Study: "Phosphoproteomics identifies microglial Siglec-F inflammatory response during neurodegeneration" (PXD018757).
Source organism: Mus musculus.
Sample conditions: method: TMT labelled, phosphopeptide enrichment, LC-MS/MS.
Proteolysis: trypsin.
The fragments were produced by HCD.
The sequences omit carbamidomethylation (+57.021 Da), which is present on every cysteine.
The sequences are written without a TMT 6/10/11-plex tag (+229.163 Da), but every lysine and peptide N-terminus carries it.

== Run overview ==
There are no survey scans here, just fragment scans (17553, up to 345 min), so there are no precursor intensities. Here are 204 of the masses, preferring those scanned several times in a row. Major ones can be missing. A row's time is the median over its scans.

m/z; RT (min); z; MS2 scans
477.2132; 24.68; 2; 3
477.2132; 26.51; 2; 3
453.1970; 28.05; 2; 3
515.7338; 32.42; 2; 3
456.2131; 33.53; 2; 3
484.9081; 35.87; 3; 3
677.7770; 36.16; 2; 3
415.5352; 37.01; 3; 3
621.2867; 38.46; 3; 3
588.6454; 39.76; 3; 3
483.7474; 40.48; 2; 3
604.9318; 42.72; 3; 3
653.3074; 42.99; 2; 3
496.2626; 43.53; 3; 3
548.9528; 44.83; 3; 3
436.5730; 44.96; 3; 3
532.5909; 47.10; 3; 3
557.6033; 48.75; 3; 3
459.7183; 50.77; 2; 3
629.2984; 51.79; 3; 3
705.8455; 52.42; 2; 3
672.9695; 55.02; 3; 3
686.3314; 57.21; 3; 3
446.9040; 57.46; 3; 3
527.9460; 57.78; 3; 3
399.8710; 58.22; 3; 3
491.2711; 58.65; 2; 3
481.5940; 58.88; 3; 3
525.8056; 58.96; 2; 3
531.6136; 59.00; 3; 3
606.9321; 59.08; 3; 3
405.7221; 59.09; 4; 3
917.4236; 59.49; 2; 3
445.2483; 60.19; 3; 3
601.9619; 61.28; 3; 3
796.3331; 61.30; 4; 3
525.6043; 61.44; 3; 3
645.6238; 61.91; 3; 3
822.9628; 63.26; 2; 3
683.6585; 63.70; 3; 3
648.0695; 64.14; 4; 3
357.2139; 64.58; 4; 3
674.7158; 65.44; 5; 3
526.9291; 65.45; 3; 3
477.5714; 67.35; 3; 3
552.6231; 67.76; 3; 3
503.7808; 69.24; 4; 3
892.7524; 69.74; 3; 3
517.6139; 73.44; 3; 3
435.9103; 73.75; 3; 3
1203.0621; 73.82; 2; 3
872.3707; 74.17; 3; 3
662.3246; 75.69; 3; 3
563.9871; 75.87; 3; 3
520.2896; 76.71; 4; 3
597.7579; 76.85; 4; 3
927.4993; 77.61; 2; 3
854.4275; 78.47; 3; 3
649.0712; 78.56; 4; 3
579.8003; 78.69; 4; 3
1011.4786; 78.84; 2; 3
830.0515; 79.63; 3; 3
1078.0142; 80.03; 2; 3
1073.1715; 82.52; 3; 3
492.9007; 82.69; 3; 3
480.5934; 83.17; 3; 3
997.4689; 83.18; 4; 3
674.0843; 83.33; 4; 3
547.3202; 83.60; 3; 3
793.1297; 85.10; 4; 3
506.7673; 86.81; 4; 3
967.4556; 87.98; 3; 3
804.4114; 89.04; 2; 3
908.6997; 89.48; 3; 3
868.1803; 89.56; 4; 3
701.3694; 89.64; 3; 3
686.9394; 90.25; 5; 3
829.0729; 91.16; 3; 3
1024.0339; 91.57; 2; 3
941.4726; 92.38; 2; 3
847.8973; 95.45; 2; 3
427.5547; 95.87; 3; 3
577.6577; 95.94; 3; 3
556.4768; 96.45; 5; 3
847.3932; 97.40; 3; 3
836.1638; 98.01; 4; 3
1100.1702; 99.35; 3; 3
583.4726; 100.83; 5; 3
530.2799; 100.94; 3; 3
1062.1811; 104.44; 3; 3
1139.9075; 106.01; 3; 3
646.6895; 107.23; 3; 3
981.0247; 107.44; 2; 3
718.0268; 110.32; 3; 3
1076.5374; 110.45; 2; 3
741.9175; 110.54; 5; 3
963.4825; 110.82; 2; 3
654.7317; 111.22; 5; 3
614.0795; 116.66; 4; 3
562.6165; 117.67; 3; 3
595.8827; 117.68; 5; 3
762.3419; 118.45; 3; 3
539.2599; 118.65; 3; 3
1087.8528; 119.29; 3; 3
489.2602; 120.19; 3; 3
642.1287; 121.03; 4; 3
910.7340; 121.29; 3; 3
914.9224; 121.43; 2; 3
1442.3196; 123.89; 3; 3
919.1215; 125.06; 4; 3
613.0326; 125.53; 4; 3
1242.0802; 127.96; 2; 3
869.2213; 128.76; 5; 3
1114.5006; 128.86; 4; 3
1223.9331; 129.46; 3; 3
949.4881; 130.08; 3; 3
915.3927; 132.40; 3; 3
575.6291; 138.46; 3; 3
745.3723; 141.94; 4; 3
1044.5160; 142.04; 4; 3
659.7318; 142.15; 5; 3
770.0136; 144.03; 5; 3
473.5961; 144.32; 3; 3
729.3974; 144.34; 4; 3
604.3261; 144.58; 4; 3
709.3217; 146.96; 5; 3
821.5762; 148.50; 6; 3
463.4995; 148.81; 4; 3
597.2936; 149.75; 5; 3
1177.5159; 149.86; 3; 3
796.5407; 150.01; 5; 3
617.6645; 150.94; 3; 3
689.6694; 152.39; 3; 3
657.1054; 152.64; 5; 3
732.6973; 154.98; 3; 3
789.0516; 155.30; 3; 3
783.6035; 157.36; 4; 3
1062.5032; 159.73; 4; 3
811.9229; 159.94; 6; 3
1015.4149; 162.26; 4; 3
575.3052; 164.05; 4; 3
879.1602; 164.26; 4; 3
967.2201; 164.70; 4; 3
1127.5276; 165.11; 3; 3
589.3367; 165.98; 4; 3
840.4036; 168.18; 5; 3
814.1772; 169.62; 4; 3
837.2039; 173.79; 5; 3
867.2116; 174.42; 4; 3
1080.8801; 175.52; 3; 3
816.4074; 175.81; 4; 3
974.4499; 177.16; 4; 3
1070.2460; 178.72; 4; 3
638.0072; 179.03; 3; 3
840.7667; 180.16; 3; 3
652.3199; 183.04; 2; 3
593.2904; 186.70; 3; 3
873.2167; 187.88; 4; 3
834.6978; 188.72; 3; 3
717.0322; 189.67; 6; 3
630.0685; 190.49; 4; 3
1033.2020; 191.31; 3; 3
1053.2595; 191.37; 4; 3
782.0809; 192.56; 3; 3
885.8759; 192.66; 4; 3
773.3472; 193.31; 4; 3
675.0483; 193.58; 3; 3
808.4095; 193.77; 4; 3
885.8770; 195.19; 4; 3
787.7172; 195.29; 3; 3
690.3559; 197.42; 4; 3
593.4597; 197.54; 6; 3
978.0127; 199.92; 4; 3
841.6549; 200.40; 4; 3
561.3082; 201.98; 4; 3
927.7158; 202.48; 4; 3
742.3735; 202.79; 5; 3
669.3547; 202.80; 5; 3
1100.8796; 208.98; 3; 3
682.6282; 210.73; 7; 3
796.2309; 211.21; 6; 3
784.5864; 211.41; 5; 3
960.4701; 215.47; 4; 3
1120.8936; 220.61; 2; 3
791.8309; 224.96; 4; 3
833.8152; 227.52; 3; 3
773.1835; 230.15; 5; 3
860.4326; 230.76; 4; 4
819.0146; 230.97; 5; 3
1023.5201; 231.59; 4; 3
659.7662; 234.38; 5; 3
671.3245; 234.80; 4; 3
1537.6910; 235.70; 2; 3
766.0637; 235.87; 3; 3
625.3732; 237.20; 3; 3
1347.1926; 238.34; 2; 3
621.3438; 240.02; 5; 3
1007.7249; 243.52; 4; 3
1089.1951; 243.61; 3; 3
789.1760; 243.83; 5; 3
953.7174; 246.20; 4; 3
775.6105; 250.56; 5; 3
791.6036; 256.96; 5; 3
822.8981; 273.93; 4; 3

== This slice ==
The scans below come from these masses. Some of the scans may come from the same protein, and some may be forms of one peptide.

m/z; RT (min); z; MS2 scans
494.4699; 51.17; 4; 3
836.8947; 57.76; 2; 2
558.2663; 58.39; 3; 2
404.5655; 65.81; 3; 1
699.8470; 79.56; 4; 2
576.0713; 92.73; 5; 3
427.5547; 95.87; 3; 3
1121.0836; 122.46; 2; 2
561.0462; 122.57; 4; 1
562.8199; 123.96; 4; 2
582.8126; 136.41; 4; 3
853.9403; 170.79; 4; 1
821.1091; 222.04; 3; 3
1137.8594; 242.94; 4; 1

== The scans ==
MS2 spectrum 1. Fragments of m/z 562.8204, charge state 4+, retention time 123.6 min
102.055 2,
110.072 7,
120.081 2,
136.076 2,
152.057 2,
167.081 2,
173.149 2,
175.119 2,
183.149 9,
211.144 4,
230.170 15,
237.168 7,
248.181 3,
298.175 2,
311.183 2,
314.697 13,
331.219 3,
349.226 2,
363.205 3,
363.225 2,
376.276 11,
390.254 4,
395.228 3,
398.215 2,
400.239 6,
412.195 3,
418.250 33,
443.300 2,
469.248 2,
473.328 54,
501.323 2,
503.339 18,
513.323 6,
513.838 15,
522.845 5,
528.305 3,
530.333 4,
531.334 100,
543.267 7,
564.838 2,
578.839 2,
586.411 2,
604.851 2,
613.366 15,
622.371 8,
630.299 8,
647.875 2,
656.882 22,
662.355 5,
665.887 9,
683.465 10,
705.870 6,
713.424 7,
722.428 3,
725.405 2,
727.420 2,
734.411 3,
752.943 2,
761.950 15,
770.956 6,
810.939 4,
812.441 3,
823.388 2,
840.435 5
Interpretation: TSLPPISPGRYS(+79.97)PIPK
Estimated confidence: probable, 95%
Fragment matches: 136.076 (imm(Y)), 183.149 (LP-CO internal), 211.144 (LP internal), 230.170 (cleaved tag), 237.168 (y2²⁺), 298.175 (SLP internal), 311.183 (PGR internal), 331.219 (b1), 376.276 (y1), 390.254 (a2), 395.228 (SLPP internal), 398.215 (SPGR internal), 400.239 (b2-H2O), 418.250 (b2), 473.328 (y2), 503.339 (a3), 513.323 (b3-H2O), 531.334 (b3), 564.838 (y8-H3PO4²⁺), 586.411 (y3), 613.366 (y9-H3PO4²⁺), 656.882 (y10-H3PO4²⁺), 662.355 (y9²⁺), 683.465 (y4), 705.870 (y10²⁺), 713.424 (y11-H3PO4²⁺), 734.411 (b12-H3PO4²⁺), 761.950 (y12-H3PO4²⁺), 810.939 (y12²⁺)

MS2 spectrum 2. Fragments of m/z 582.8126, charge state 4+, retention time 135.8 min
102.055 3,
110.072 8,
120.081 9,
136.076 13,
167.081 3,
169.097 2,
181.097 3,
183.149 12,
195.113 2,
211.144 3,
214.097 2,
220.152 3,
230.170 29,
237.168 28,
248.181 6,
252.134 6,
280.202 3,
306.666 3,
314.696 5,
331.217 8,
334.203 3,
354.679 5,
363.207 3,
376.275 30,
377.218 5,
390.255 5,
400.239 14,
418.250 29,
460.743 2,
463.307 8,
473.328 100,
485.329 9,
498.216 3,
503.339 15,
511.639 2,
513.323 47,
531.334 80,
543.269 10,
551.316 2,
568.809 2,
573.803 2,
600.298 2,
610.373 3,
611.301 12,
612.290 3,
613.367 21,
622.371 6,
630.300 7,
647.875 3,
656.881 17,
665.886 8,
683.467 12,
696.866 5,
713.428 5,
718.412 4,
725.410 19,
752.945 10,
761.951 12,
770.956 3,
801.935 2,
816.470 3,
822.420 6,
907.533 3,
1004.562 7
Relative to scan 1, this peptide measures about 79.97 Da heavier. Shared peaks include that scan's b1, b2, b3, y1, y2, y2²⁺ and y4.
Interpretation: TSLPPIS(+79.97)PGRYS(+79.97)PIPK
Estimated confidence: favoured, 65%
Alternative assignments: TS(+79.97)LPPISPGRYS(+79.97)PIPK [outside chance, 20%]; TS(+79.97)LPPIS(+79.97)PGRYSPIPK [outside chance, 10%]
Fragment matches, taking the likeliest candidate: 136.076 (imm(Y)), 183.149 (LP-CO internal), 195.113 (PP internal), 211.144 (LP internal), 230.170 (cleaved tag), 237.168 (y2²⁺), 331.217 (b1), 376.275 (y1), 390.255 (a2), 400.239 (b2-H2O), 418.250 (b2), 473.328 (y2), 503.339 (a3), 513.323 (b3-H2O), 531.334 (b3), 610.373 (b4-H2O), 613.367 (y9-H3PO4²⁺), 683.467 (y4), 696.866 (y10-H3PO4²⁺), 801.935 (y12-H3PO4²⁺)

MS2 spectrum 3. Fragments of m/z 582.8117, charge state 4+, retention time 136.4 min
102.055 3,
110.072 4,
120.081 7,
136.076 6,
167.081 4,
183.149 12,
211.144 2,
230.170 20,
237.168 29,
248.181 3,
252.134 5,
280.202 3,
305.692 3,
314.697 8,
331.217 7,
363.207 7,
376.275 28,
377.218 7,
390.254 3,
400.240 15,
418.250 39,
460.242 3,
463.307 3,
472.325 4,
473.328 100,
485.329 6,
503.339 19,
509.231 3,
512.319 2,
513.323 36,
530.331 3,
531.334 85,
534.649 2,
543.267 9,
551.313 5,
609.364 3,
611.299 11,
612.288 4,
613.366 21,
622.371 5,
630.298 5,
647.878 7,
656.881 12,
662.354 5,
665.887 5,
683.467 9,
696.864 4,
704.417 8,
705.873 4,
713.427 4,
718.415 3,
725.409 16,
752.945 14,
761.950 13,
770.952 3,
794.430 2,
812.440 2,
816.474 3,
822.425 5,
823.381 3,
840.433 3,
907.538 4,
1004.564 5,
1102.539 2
Against scan 1, the neutral mass is about 79.97 Da heavier. Recurring here: that scan's b1, y1, y2, y2²⁺, y4, y9²⁺ and y10²⁺. Shifted by that mass: that scan's b3 to 611.299.
Interpretation: TS(+79.97)LPPISPGRYS(+79.97)PIPK
Estimated confidence: uncertain, 55%
Alternative assignments: TSLPPIS(+79.97)PGRYS(+79.97)PIPK [uncertain, 45%]
Fragment matches, taking the likeliest candidate: 136.076 (imm(Y)), 183.149 (LP-CO internal), 211.144 (LP internal), 230.170 (cleaved tag), 237.168 (y2²⁺), 331.217 (b1), 376.275 (y1), 400.240 (b2-H3PO4), 473.328 (y2), 513.323 (b3-H3PO4), 609.364 (b10-H3PO4²⁺), 611.299 (b3), 613.366 (y9-H3PO4²⁺), 656.881 (y10-H3PO4²⁺), 662.354 (y9²⁺), 683.467 (y4), 696.864 (y10-H2O²⁺), 705.873 (y10²⁺), 713.427 (y11-H3PO4²⁺), 761.950 (y12-H3PO4²⁺), 823.381 (b12²⁺), 907.538 (b7-H3PO4)

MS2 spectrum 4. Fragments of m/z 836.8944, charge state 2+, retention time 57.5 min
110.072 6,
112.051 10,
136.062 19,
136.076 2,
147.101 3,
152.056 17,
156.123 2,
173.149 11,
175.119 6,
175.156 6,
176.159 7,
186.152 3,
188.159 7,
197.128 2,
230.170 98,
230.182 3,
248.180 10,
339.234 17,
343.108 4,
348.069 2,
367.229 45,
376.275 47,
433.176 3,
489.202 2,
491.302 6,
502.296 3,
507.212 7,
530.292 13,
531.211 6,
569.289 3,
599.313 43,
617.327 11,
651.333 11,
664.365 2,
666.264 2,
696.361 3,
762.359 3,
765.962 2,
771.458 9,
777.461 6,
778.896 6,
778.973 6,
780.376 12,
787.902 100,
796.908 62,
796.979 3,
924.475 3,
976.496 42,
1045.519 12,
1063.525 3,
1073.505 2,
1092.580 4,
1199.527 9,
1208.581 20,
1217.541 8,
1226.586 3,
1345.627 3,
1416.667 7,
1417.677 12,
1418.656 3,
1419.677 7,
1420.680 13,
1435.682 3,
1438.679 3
Interpretation: HYS(+79.97)PVECDK
Estimated confidence: secure, 99%
Fragment matches: 110.072 (imm(H)), 136.076 (imm(Y)), 197.128 (PV internal), 230.170 (cleaved tag), 339.234 (a1), 367.229 (b1), 376.275 (y1), 491.302 (y2), 502.296 (a2), 530.292 (b2), 599.313 (b3-H3PO4), 651.333 (y3), 696.361 (b4-H3PO4), 762.359 (y4-H2O), 780.376 (y4), 787.902 (precursor-H3PO4²⁺), 924.475 (b6-H3PO4), 976.496 (y6), 1045.519 (y7-H3PO4), 1199.527 (b8-H3PO4), 1208.581 (y8-H3PO4)

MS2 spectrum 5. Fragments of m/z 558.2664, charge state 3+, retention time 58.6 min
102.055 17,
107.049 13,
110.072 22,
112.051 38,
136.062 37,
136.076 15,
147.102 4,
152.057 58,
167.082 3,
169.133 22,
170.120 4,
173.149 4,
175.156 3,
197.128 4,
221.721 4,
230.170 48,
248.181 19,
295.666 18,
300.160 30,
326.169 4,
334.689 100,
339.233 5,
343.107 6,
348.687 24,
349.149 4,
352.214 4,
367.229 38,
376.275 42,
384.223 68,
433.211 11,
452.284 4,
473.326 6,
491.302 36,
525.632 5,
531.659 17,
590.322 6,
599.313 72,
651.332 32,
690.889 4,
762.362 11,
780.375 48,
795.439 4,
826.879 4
The same neutral mass as scan 4, at another charge. Recurring here: scan 4's b1, y1, y2, y3 and y4.
Interpretation: HYS(+79.97)PVECDK
Estimated confidence: secure, 99%
Fragment matches: 102.055 (imm(E)), 110.072 (imm(H)), 136.076 (imm(Y)), 169.133 (PV-CO internal), 197.128 (PV internal), 230.170 (cleaved tag), 300.160 (b3-H3PO4²⁺), 326.169 (y3²⁺), 339.233 (a1), 348.687 (b4-H3PO4²⁺), 349.149 (b3²⁺), 367.229 (b1), 376.275 (y1), 491.302 (y2), 599.313 (b3-H3PO4), 651.332 (y3), 762.362 (y4-H2O), 780.375 (y4), 795.439 (b5-H3PO4)

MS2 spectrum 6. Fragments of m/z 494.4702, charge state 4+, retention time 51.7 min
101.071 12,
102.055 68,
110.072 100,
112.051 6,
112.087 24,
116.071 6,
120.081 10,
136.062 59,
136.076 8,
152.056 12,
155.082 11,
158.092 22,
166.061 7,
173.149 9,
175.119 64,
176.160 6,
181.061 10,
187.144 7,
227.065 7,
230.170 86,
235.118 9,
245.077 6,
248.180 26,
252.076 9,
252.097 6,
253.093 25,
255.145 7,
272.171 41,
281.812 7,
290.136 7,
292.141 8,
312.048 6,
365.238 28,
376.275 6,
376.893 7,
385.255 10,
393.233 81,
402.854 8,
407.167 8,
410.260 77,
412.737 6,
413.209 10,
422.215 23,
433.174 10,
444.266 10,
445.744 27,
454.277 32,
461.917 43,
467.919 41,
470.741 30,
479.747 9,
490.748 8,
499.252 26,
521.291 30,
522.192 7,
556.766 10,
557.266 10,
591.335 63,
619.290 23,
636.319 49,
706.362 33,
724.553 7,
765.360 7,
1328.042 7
Interpretation: YQDEDGPHDHS(+79.97)LPR
Estimated confidence: secure, 99%
Fragment matches: 101.071 (imm(Q)), 102.055 (imm(E)), 110.072 (imm(H)), 112.087 (imm(R-NH3)), 136.076 (imm(Y)), 155.082 (GP internal), 158.092 (y1-NH3), 175.119 (y1), 227.065 (DE-H2O internal), 230.170 (cleaved tag), 235.118 (PH internal), 245.077 (DE internal), 253.093 (HD internal), 255.145 (y2-NH3), 272.171 (y2), 292.141 (GPH internal), 365.238 (a1), 385.255 (y3), 393.233 (b1), 407.167 (DGPH internal), 422.215 (y7-H3PO4²⁺), 454.277 (y4-H3PO4), 470.741 (y8-H3PO4²⁺), 499.252 (y9-H3PO4²⁺), 521.291 (b2), 556.766 (y10-H3PO4²⁺), 557.266 (y10-H3PO4²⁺ iso1), 591.335 (y5-H3PO4), 619.290 (b3-NH3), 636.319 (b3), 706.362 (y6-H3PO4), 765.360 (b4)

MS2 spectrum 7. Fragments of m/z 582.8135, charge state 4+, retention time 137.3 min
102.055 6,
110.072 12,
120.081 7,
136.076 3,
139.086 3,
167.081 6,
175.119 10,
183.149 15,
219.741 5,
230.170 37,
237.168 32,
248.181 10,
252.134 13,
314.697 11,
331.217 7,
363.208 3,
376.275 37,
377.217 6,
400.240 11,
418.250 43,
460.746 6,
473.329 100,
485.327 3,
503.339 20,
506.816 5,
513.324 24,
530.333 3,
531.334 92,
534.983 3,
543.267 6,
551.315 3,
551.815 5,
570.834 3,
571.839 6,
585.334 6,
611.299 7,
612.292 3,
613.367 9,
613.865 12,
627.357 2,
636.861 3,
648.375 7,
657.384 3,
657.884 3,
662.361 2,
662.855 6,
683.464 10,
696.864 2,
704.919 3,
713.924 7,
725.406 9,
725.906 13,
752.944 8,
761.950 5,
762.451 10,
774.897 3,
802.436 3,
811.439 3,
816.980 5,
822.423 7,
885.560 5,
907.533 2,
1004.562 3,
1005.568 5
Compared with scan 1, this peptide measures about 79.97 Da heavier. The peaks in common include scan 1's b1, b2, b3, y1, y2, y2²⁺, y4 and y9²⁺.
Interpretation: TSLPPIS(+79.97)PGRYS(+79.97)PIPK
Estimated confidence: probable, 95%
Fragment matches: 136.076 (imm(Y)), 230.170 (cleaved tag), 237.168 (y2²⁺), 331.217 (b1), 376.275 (y1), 400.240 (b2-H2O), 418.250 (b2), 473.329 (y2), 503.339 (a3), 513.324 (b3-H2O), 531.334 (b3), 613.367 (y9-H3PO4²⁺), 613.865 (y9-H3PO4²⁺ iso1), 662.361 (y9²⁺), 683.464 (y4), 696.864 (y10-H3PO4²⁺)

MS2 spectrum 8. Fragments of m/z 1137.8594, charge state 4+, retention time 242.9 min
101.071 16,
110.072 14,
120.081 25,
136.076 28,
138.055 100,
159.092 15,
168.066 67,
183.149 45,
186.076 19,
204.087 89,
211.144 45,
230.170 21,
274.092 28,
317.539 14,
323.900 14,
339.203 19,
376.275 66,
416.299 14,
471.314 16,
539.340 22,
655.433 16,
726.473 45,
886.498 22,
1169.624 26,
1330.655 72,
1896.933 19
Interpretation: LQIAACSNQDPLQGTTGLIPLLGIDVWEHAYYLQYK at M+1
Estimated confidence: outside chance, 30%
Alternative assignments: LQIAACSNQDPLQGTTGLIPLLGIDVWEHAYYLQ(+0.98)YK [outside chance, 25%]
Fragment matches, taking the likeliest candidate: 101.071 (imm(Q)), 110.072 (imm(H)), 136.076 (imm(Y)), 159.092 (imm(W)), 230.170 (cleaved tag), 339.203 (PLQ internal), 376.275 (y1), 471.314 (b2), 539.340 (y2), 655.433 (b4), 726.473 (b5), 886.498 (b6), 1330.655 (b10)

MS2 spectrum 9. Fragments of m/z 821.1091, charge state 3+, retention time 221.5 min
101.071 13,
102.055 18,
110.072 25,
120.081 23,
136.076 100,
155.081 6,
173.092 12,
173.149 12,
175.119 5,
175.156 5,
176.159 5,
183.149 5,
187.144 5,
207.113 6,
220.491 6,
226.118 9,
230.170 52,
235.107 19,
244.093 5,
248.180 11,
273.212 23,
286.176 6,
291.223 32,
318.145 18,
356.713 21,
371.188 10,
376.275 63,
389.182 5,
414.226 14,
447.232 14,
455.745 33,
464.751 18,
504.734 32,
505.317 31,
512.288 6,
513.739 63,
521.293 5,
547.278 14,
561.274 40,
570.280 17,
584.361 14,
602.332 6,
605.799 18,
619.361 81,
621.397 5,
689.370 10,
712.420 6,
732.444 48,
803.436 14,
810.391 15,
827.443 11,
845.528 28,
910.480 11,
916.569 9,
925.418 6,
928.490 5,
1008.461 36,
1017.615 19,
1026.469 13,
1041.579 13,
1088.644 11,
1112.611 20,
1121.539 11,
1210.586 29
Interpretation: TIS(+79.97)AQDTLAYATALLNEK
Estimated confidence: favoured, 75%
Alternative assignments: T(+79.97)ISAQDTLAYATALLNEK [outside chance, 25%]
Fragment matches, taking the likeliest candidate: 101.071 (imm(Q)), 102.055 (imm(E)), 136.076 (imm(Y)), 155.081 (AT-H2O internal), 173.092 (AT internal), 207.113 (AY-CO internal), 230.170 (cleaved tag), 235.107 (AY internal), 244.093 (QD internal), 286.176 (TLA internal), 376.275 (y1), 505.317 (y2), 584.361 (b4-H3PO4), 602.332 (y3-NH3), 619.361 (y3), 712.420 (b5-H3PO4), 732.444 (y4), 810.391 (b5), 827.443 (b6-H3PO4), 845.528 (y5), 916.569 (y6), 925.418 (b6), 928.490 (b7-H3PO4), 1008.461 (b7-H2O), 1017.615 (y7), 1026.469 (b7), 1041.579 (b8-H3PO4), 1088.644 (y8), 1112.611 (b9-H3PO4), 1121.539 (b8-H2O), 1210.586 (b9)

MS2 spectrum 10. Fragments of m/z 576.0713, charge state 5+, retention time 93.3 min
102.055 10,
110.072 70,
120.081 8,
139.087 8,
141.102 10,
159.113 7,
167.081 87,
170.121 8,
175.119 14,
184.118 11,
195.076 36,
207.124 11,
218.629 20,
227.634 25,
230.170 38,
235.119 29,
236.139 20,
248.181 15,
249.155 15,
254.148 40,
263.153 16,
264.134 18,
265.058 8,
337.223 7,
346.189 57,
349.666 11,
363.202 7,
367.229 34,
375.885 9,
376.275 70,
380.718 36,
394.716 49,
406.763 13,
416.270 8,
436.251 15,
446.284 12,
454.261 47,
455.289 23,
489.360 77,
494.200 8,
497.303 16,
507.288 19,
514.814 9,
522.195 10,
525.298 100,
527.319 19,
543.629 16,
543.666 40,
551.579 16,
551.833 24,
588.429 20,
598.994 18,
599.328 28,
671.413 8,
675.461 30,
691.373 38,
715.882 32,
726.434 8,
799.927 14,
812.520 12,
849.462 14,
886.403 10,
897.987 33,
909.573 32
Interpretation: HSAPS(+79.97)PPVS(+79.97)VGS(+79.97)EEHPHSVLK
Estimated confidence: secure, 98%
Fragment matches: 102.055 (imm(E)), 110.072 (imm(H)), 184.118 (b1²⁺), 207.124 (HP-CO internal), 218.629 (b2-H2O²⁺), 227.634 (b2²⁺), 230.170 (cleaved tag), 235.119 (HP internal), 254.148 (b3-H2O²⁺), 263.153 (b3²⁺), 265.058 (PS(+79.97) internal), 346.189 (b5-H3PO4²⁺), 367.229 (b1), 376.275 (y1), 394.716 (b6-H3PO4²⁺), 406.763 (y5²⁺), 436.251 (b2-H2O), 446.284 (y6-H2O²⁺), 454.261 (b2), 455.289 (y6²⁺), 489.360 (y2), 497.303 (a3), 507.288 (b3-H2O), 514.814 (y7-H2O²⁺), 525.298 (b3), 588.429 (y3), 675.461 (y4), 691.373 (b5-H3PO4), 715.882 (y11-H3PO4²⁺), 812.520 (y5), 886.403 (b6), 909.573 (y6)

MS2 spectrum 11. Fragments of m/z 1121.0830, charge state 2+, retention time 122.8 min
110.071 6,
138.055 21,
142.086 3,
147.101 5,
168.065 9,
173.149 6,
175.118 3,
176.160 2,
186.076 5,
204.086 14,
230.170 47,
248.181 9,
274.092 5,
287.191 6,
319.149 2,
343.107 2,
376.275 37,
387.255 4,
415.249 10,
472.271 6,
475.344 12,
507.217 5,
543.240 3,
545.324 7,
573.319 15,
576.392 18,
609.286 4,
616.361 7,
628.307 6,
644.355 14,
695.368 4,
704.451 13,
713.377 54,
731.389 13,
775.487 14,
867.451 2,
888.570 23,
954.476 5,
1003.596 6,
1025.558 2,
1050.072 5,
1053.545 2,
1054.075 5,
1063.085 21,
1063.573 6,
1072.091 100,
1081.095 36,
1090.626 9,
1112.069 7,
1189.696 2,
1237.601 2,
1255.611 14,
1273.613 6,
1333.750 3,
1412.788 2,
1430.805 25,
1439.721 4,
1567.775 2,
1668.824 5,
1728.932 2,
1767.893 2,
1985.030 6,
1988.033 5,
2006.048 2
Interpretation: GQGTAS(+79.97)PGSVSDLAQTVK
Estimated confidence: secure, 98%
Fragment matches: 230.170 (cleaved tag), 287.191 (b1), 376.275 (y1), 387.255 (a2), 415.249 (b2), 472.271 (b3), 475.344 (y2), 543.240 (PGSVSD internal), 545.324 (a4), 573.319 (b4), 576.392 (y3), 616.361 (a5), 644.355 (b5), 704.451 (y4), 713.377 (b6-H3PO4), 775.487 (y5), 867.451 (b8-H3PO4), 888.570 (y6), 954.476 (b9-H3PO4), 1003.596 (y7), 1053.545 (b10-H3PO4), 1072.091 (precursor-H3PO4²⁺), 1090.626 (y8), 1112.069 (precursor-H2O²⁺), 1189.696 (y9), 1255.611 (b12-H3PO4), 1333.750 (y11), 1412.788 (y12-H2O), 1430.805 (y12), 1439.721 (b14-H3PO4), 1567.775 (b15-H3PO4), 1668.824 (y14), 1728.932 (y16-H3PO4), 1767.893 (b17-H3PO4)

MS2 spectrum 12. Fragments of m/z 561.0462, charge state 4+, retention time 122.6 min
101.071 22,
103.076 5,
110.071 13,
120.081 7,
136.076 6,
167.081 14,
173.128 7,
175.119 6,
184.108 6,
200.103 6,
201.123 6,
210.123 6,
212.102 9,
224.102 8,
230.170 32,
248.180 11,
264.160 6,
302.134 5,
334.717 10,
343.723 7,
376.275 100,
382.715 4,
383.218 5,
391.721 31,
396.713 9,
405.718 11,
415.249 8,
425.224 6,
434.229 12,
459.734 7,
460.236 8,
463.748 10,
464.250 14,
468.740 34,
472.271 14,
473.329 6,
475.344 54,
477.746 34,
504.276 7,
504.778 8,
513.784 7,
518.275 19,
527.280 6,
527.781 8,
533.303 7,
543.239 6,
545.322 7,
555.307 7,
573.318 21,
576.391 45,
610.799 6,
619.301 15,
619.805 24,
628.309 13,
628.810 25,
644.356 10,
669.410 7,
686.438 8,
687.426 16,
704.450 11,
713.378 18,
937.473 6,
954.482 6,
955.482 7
Same neutral mass as scan 11, in a different charge state and at about the same time. Shared peaks include scan 11's b2, b3, b4, b5, y1, y2, y3 and y4.
Interpretation: GQGTAS(+79.97)PGSVSDLAQTVK
Estimated confidence: secure, 99%
Fragment matches: 101.071 (imm(Q)), 230.170 (cleaved tag), 302.134 (VSD internal), 343.723 (y4-H2O²⁺), 376.275 (y1), 415.249 (b2), 472.271 (b3), 475.344 (y2), 543.239 (PGSVSD internal), 545.322 (a4), 555.307 (b4-H2O), 573.318 (b4), 576.391 (y3), 644.356 (b5), 686.438 (y4-H2O), 687.426 (y4-NH3), 704.450 (y4), 713.378 (b6-H3PO4), 954.482 (b9-H3PO4), 955.482 (b9-H3PO4 iso1)

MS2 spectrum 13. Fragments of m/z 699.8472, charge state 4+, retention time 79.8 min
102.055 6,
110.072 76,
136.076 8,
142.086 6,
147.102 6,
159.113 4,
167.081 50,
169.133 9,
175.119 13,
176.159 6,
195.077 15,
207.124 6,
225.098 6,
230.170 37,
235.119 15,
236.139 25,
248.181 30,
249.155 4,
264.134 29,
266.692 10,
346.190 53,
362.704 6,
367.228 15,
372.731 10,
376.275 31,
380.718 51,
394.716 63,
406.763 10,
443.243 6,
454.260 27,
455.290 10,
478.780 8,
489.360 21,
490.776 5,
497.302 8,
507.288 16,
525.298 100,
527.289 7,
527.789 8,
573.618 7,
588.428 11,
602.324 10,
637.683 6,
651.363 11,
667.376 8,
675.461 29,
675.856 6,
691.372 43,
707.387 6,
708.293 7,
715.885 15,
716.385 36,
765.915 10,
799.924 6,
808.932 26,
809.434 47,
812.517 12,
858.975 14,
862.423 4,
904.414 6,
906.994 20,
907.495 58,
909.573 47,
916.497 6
Compared with scan 10, this peptide measures about 79.96 Da lighter. Shared peaks include scan 10's y1, y2, y3, y4, y5, y5²⁺, y6 and y6²⁺.
Interpretation: HSAPS(+79.97)PPVSVGS(+79.97)EEHPHSVLK
Estimated confidence: probable, 90%
Alternative assignments: HSAPS(+79.97)PPVS(+79.97)VGSEEHPHSVLK [outside chance, 10%]
Fragment matches, taking the likeliest candidate: 102.055 (imm(E)), 110.072 (imm(H)), 207.124 (HP-CO internal), 225.098 (HS internal), 230.170 (cleaved tag), 235.119 (HP internal), 346.190 (b5-H3PO4²⁺), 367.228 (b1), 376.275 (y1), 394.716 (b6-H3PO4²⁺), 406.763 (y5²⁺), 443.243 (b7-H3PO4²⁺), 454.260 (b2), 455.290 (y6²⁺), 489.360 (y2), 497.302 (a3), 507.288 (b3-H2O), 525.298 (b3), 588.428 (y3), 675.461 (y4), 691.372 (b5-H3PO4), 715.885 (y11-H3PO4²⁺), 808.932 (y13-H3PO4²⁺), 809.434 (y13-H3PO4²⁺ iso1), 812.517 (y5), 906.994 (y15-H3PO4²⁺), 909.573 (y6)

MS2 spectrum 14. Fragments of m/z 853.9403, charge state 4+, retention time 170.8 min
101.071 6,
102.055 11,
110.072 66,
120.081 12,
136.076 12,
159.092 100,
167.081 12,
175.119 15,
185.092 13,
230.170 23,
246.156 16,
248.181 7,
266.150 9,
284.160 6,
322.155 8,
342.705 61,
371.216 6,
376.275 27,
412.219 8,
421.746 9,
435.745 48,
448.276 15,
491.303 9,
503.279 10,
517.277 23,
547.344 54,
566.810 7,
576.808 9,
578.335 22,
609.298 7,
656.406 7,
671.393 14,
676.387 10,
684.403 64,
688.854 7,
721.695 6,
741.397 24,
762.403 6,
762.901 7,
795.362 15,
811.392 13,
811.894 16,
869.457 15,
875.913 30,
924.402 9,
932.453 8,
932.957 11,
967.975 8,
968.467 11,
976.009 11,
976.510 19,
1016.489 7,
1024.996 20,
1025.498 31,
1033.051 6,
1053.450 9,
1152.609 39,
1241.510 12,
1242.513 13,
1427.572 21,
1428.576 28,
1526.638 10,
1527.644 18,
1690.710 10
Interpretation: VQVDGS(+79.97)IGRSPTDEIANLVPSVQYSDK
Estimated confidence: uncertain, 45%
Alternative assignments: VQVDGSIGRS(+79.97)PTDEIANLVPSVQYSDK [uncertain, 40%]
Fragment matches, taking the likeliest candidate: 101.071 (imm(Q)), 102.055 (imm(E)), 136.076 (imm(Y)), 230.170 (cleaved tag), 246.156 (y2²⁺), 266.150 (VPS-H2O internal), 284.160 (VPS internal), 376.275 (y1), 412.219 (PSVQ internal), 491.303 (y2), 576.808 (y8²⁺), 578.335 (y3), 671.393 (b4), 741.397 (y4), 762.403 (b13-H3PO4²⁺), 762.901 (b13-H3PO4²⁺ iso1), 811.392 (b13²⁺), 811.894 (b13²⁺ iso1), 869.457 (y5), 875.913 (b14²⁺), 932.453 (b15²⁺), 932.957 (b15²⁺ iso1), 967.975 (b16²⁺), 976.009 (b17-H3PO4²⁺), 976.510 (b17-H3PO4²⁺ iso1), 1016.489 (b17-NH3²⁺), 1024.996 (b17²⁺), 1025.498 (b17²⁺ iso1), 1152.609 (y8)
Apparently also in the isolation window: AFVHWYVGEGMEEGEFSEAR/3 at m/z 853.74, with 175.119 (y1), 448.276 (b2), 547.344 (b3), 609.298 (y5), 684.403 (b4), 795.362 (y7), 924.402 (y8), 1053.450 (y9), 1241.510 (y11), 1427.572 (y13), 1526.638 (y14)

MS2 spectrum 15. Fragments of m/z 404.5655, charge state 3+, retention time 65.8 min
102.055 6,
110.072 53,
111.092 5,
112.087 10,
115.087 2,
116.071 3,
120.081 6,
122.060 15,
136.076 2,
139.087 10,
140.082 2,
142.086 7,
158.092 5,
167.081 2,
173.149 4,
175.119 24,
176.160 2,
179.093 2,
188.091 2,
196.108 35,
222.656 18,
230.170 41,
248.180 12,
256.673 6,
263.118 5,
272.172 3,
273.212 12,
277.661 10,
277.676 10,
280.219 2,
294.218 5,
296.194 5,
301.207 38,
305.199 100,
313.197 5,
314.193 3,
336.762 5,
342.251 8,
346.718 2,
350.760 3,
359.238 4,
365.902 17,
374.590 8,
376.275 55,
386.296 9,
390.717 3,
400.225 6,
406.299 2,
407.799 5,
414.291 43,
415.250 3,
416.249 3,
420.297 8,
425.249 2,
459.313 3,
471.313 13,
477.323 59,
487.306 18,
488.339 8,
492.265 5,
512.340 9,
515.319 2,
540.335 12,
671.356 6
Interpretation: ALGS(+79.97)PTK
Estimated confidence: secure, 99%
Fragment matches: 230.170 (cleaved tag), 273.212 (a1), 301.207 (b1), 376.275 (y1), 386.296 (a2), 414.291 (b2), 459.313 (y2-H2O), 471.313 (b3), 477.323 (y2), 540.335 (b4-H3PO4)

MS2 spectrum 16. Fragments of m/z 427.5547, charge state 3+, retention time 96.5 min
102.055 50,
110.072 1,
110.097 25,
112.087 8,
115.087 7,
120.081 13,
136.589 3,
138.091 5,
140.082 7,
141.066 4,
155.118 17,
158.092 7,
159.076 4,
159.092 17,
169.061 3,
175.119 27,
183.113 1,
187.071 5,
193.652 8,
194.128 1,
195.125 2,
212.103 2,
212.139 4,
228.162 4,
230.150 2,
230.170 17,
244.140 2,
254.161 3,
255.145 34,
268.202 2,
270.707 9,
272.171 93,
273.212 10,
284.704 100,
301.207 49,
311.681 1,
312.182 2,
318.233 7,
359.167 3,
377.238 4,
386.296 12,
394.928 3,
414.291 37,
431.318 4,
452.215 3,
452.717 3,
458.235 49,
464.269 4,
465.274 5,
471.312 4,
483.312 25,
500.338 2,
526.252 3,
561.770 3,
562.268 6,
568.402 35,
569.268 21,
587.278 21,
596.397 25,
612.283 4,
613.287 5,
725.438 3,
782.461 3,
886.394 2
Interpretation: AIS(+79.97)LEGEPR
Estimated confidence: secure, 99%
Fragment matches: 102.055 (imm(E)), 112.087 (imm(R-NH3)), 136.589 (y2²⁺), 158.092 (y1-NH3), 159.076 (EG-CO internal), 169.061 (EG-H2O internal), 175.119 (y1), 187.071 (EG internal), 230.170 (cleaved tag), 254.161 (y2-H2O), 255.145 (y2-NH3), 272.171 (y2), 273.212 (a1), 301.207 (b1), 386.296 (a2), 414.291 (b2), 458.235 (y4), 483.312 (b3-H3PO4), 569.268 (y5-H2O), 587.278 (y5), 596.397 (b4-H3PO4), 725.438 (b5-H3PO4), 782.461 (b6-H3PO4)

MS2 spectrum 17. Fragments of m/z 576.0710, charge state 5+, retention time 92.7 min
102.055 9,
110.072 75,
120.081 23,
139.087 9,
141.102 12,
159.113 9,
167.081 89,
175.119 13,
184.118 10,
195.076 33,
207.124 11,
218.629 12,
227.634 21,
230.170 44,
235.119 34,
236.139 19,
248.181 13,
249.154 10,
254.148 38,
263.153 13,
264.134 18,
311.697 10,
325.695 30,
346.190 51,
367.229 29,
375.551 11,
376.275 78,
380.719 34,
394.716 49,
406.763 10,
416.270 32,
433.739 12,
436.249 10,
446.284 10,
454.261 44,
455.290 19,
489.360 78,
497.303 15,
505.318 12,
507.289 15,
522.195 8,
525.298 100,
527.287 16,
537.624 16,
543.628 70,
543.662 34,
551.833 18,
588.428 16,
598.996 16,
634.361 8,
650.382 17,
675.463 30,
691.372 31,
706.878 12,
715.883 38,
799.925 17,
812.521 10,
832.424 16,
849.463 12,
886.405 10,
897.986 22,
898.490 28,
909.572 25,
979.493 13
Same precursor as scan 10. Recurring here: scan 10's y1, y2, y3, y4, y5, y5²⁺, y6 and y6²⁺.
Interpretation: HSAPS(+79.97)PPVS(+79.97)VGS(+79.97)EEHPHSVLK
Estimated confidence: secure, 98%
Fragment matches: 102.055 (imm(E)), 110.072 (imm(H)), 184.118 (b1²⁺), 207.124 (HP-CO internal), 218.629 (b2-H2O²⁺), 227.634 (b2²⁺), 230.170 (cleaved tag), 235.119 (HP internal), 254.148 (b3-H2O²⁺), 263.153 (b3²⁺), 346.190 (b5-H3PO4²⁺), 367.229 (b1), 376.275 (y1), 394.716 (b6-H3PO4²⁺), 406.763 (y5²⁺), 436.249 (b2-H2O), 446.284 (y6-H2O²⁺), 454.261 (b2), 455.290 (y6²⁺), 489.360 (y2), 497.303 (a3), 507.289 (b3-H2O), 525.298 (b3), 588.428 (y3), 675.463 (y4), 691.372 (b5-H3PO4), 715.883 (y11-H3PO4²⁺), 812.521 (y5), 886.405 (b6), 909.572 (y6)

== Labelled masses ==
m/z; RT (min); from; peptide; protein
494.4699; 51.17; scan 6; YQDEDGPHDHS(+79.97)LPR; Dlg2
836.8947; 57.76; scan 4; HYS(+79.97)PVECDK; Dlg2
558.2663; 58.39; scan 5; HYS(+79.97)PVECDK; Dlg2
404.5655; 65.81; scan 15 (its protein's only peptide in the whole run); ALGS(+79.97)PTK; Nans (rests on one peptide)
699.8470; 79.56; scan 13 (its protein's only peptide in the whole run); HSAPS(+79.97)PPVSVGS(+79.97)EEHPHSVLK (site uncertain); Purg (rests on one peptide)
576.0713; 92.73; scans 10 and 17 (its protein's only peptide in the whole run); HSAPS(+79.97)PPVS(+79.97)VGS(+79.97)EEHPHSVLK; Purg (rests on one peptide)
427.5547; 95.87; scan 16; AIS(+79.97)LEGEPR; Dlg2
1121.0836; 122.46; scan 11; GQGTAS(+79.97)PGSVSDLAQTVK; Adcy9
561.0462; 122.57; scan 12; GQGTAS(+79.97)PGSVSDLAQTVK; Adcy9
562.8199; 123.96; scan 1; TSLPPISPGRYS(+79.97)PIPK; Dlg2
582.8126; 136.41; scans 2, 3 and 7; TSLPPIS(+79.97)PGRYS(+79.97)PIPK; Dlg2
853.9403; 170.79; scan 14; VQVDGS(+79.97)IGRSPTDEIANLVPSVQYSDK (site uncertain); Adcy9
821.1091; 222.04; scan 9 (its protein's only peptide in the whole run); TIS(+79.97)AQDTLAYATALLNEK (site uncertain); Usp24 (rests on one peptide)
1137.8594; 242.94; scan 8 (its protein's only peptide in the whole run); LQIAACSNQDPLQGTTGLIPLLGIDVWEHAYYLQYK at M+1 (only a guess); Sod2, if the peptide is right (rests on one peptide)

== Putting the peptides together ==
- Scans 1, 2, 3, 4, 5, 6, 7 and 16: 4 peptides of Disks large homolog 2 (Dlg2, Q91XM9). These scans cover residues 18-31, 317-332, 363-371 and 412-420 of its 852 residues.
- Scans 11, 12 and 14: 2 peptides of Adenylate cyclase type 9 (Adcy9, P51830). These scans cover residues 605-622 and 1264-1290 of its 1353 residues.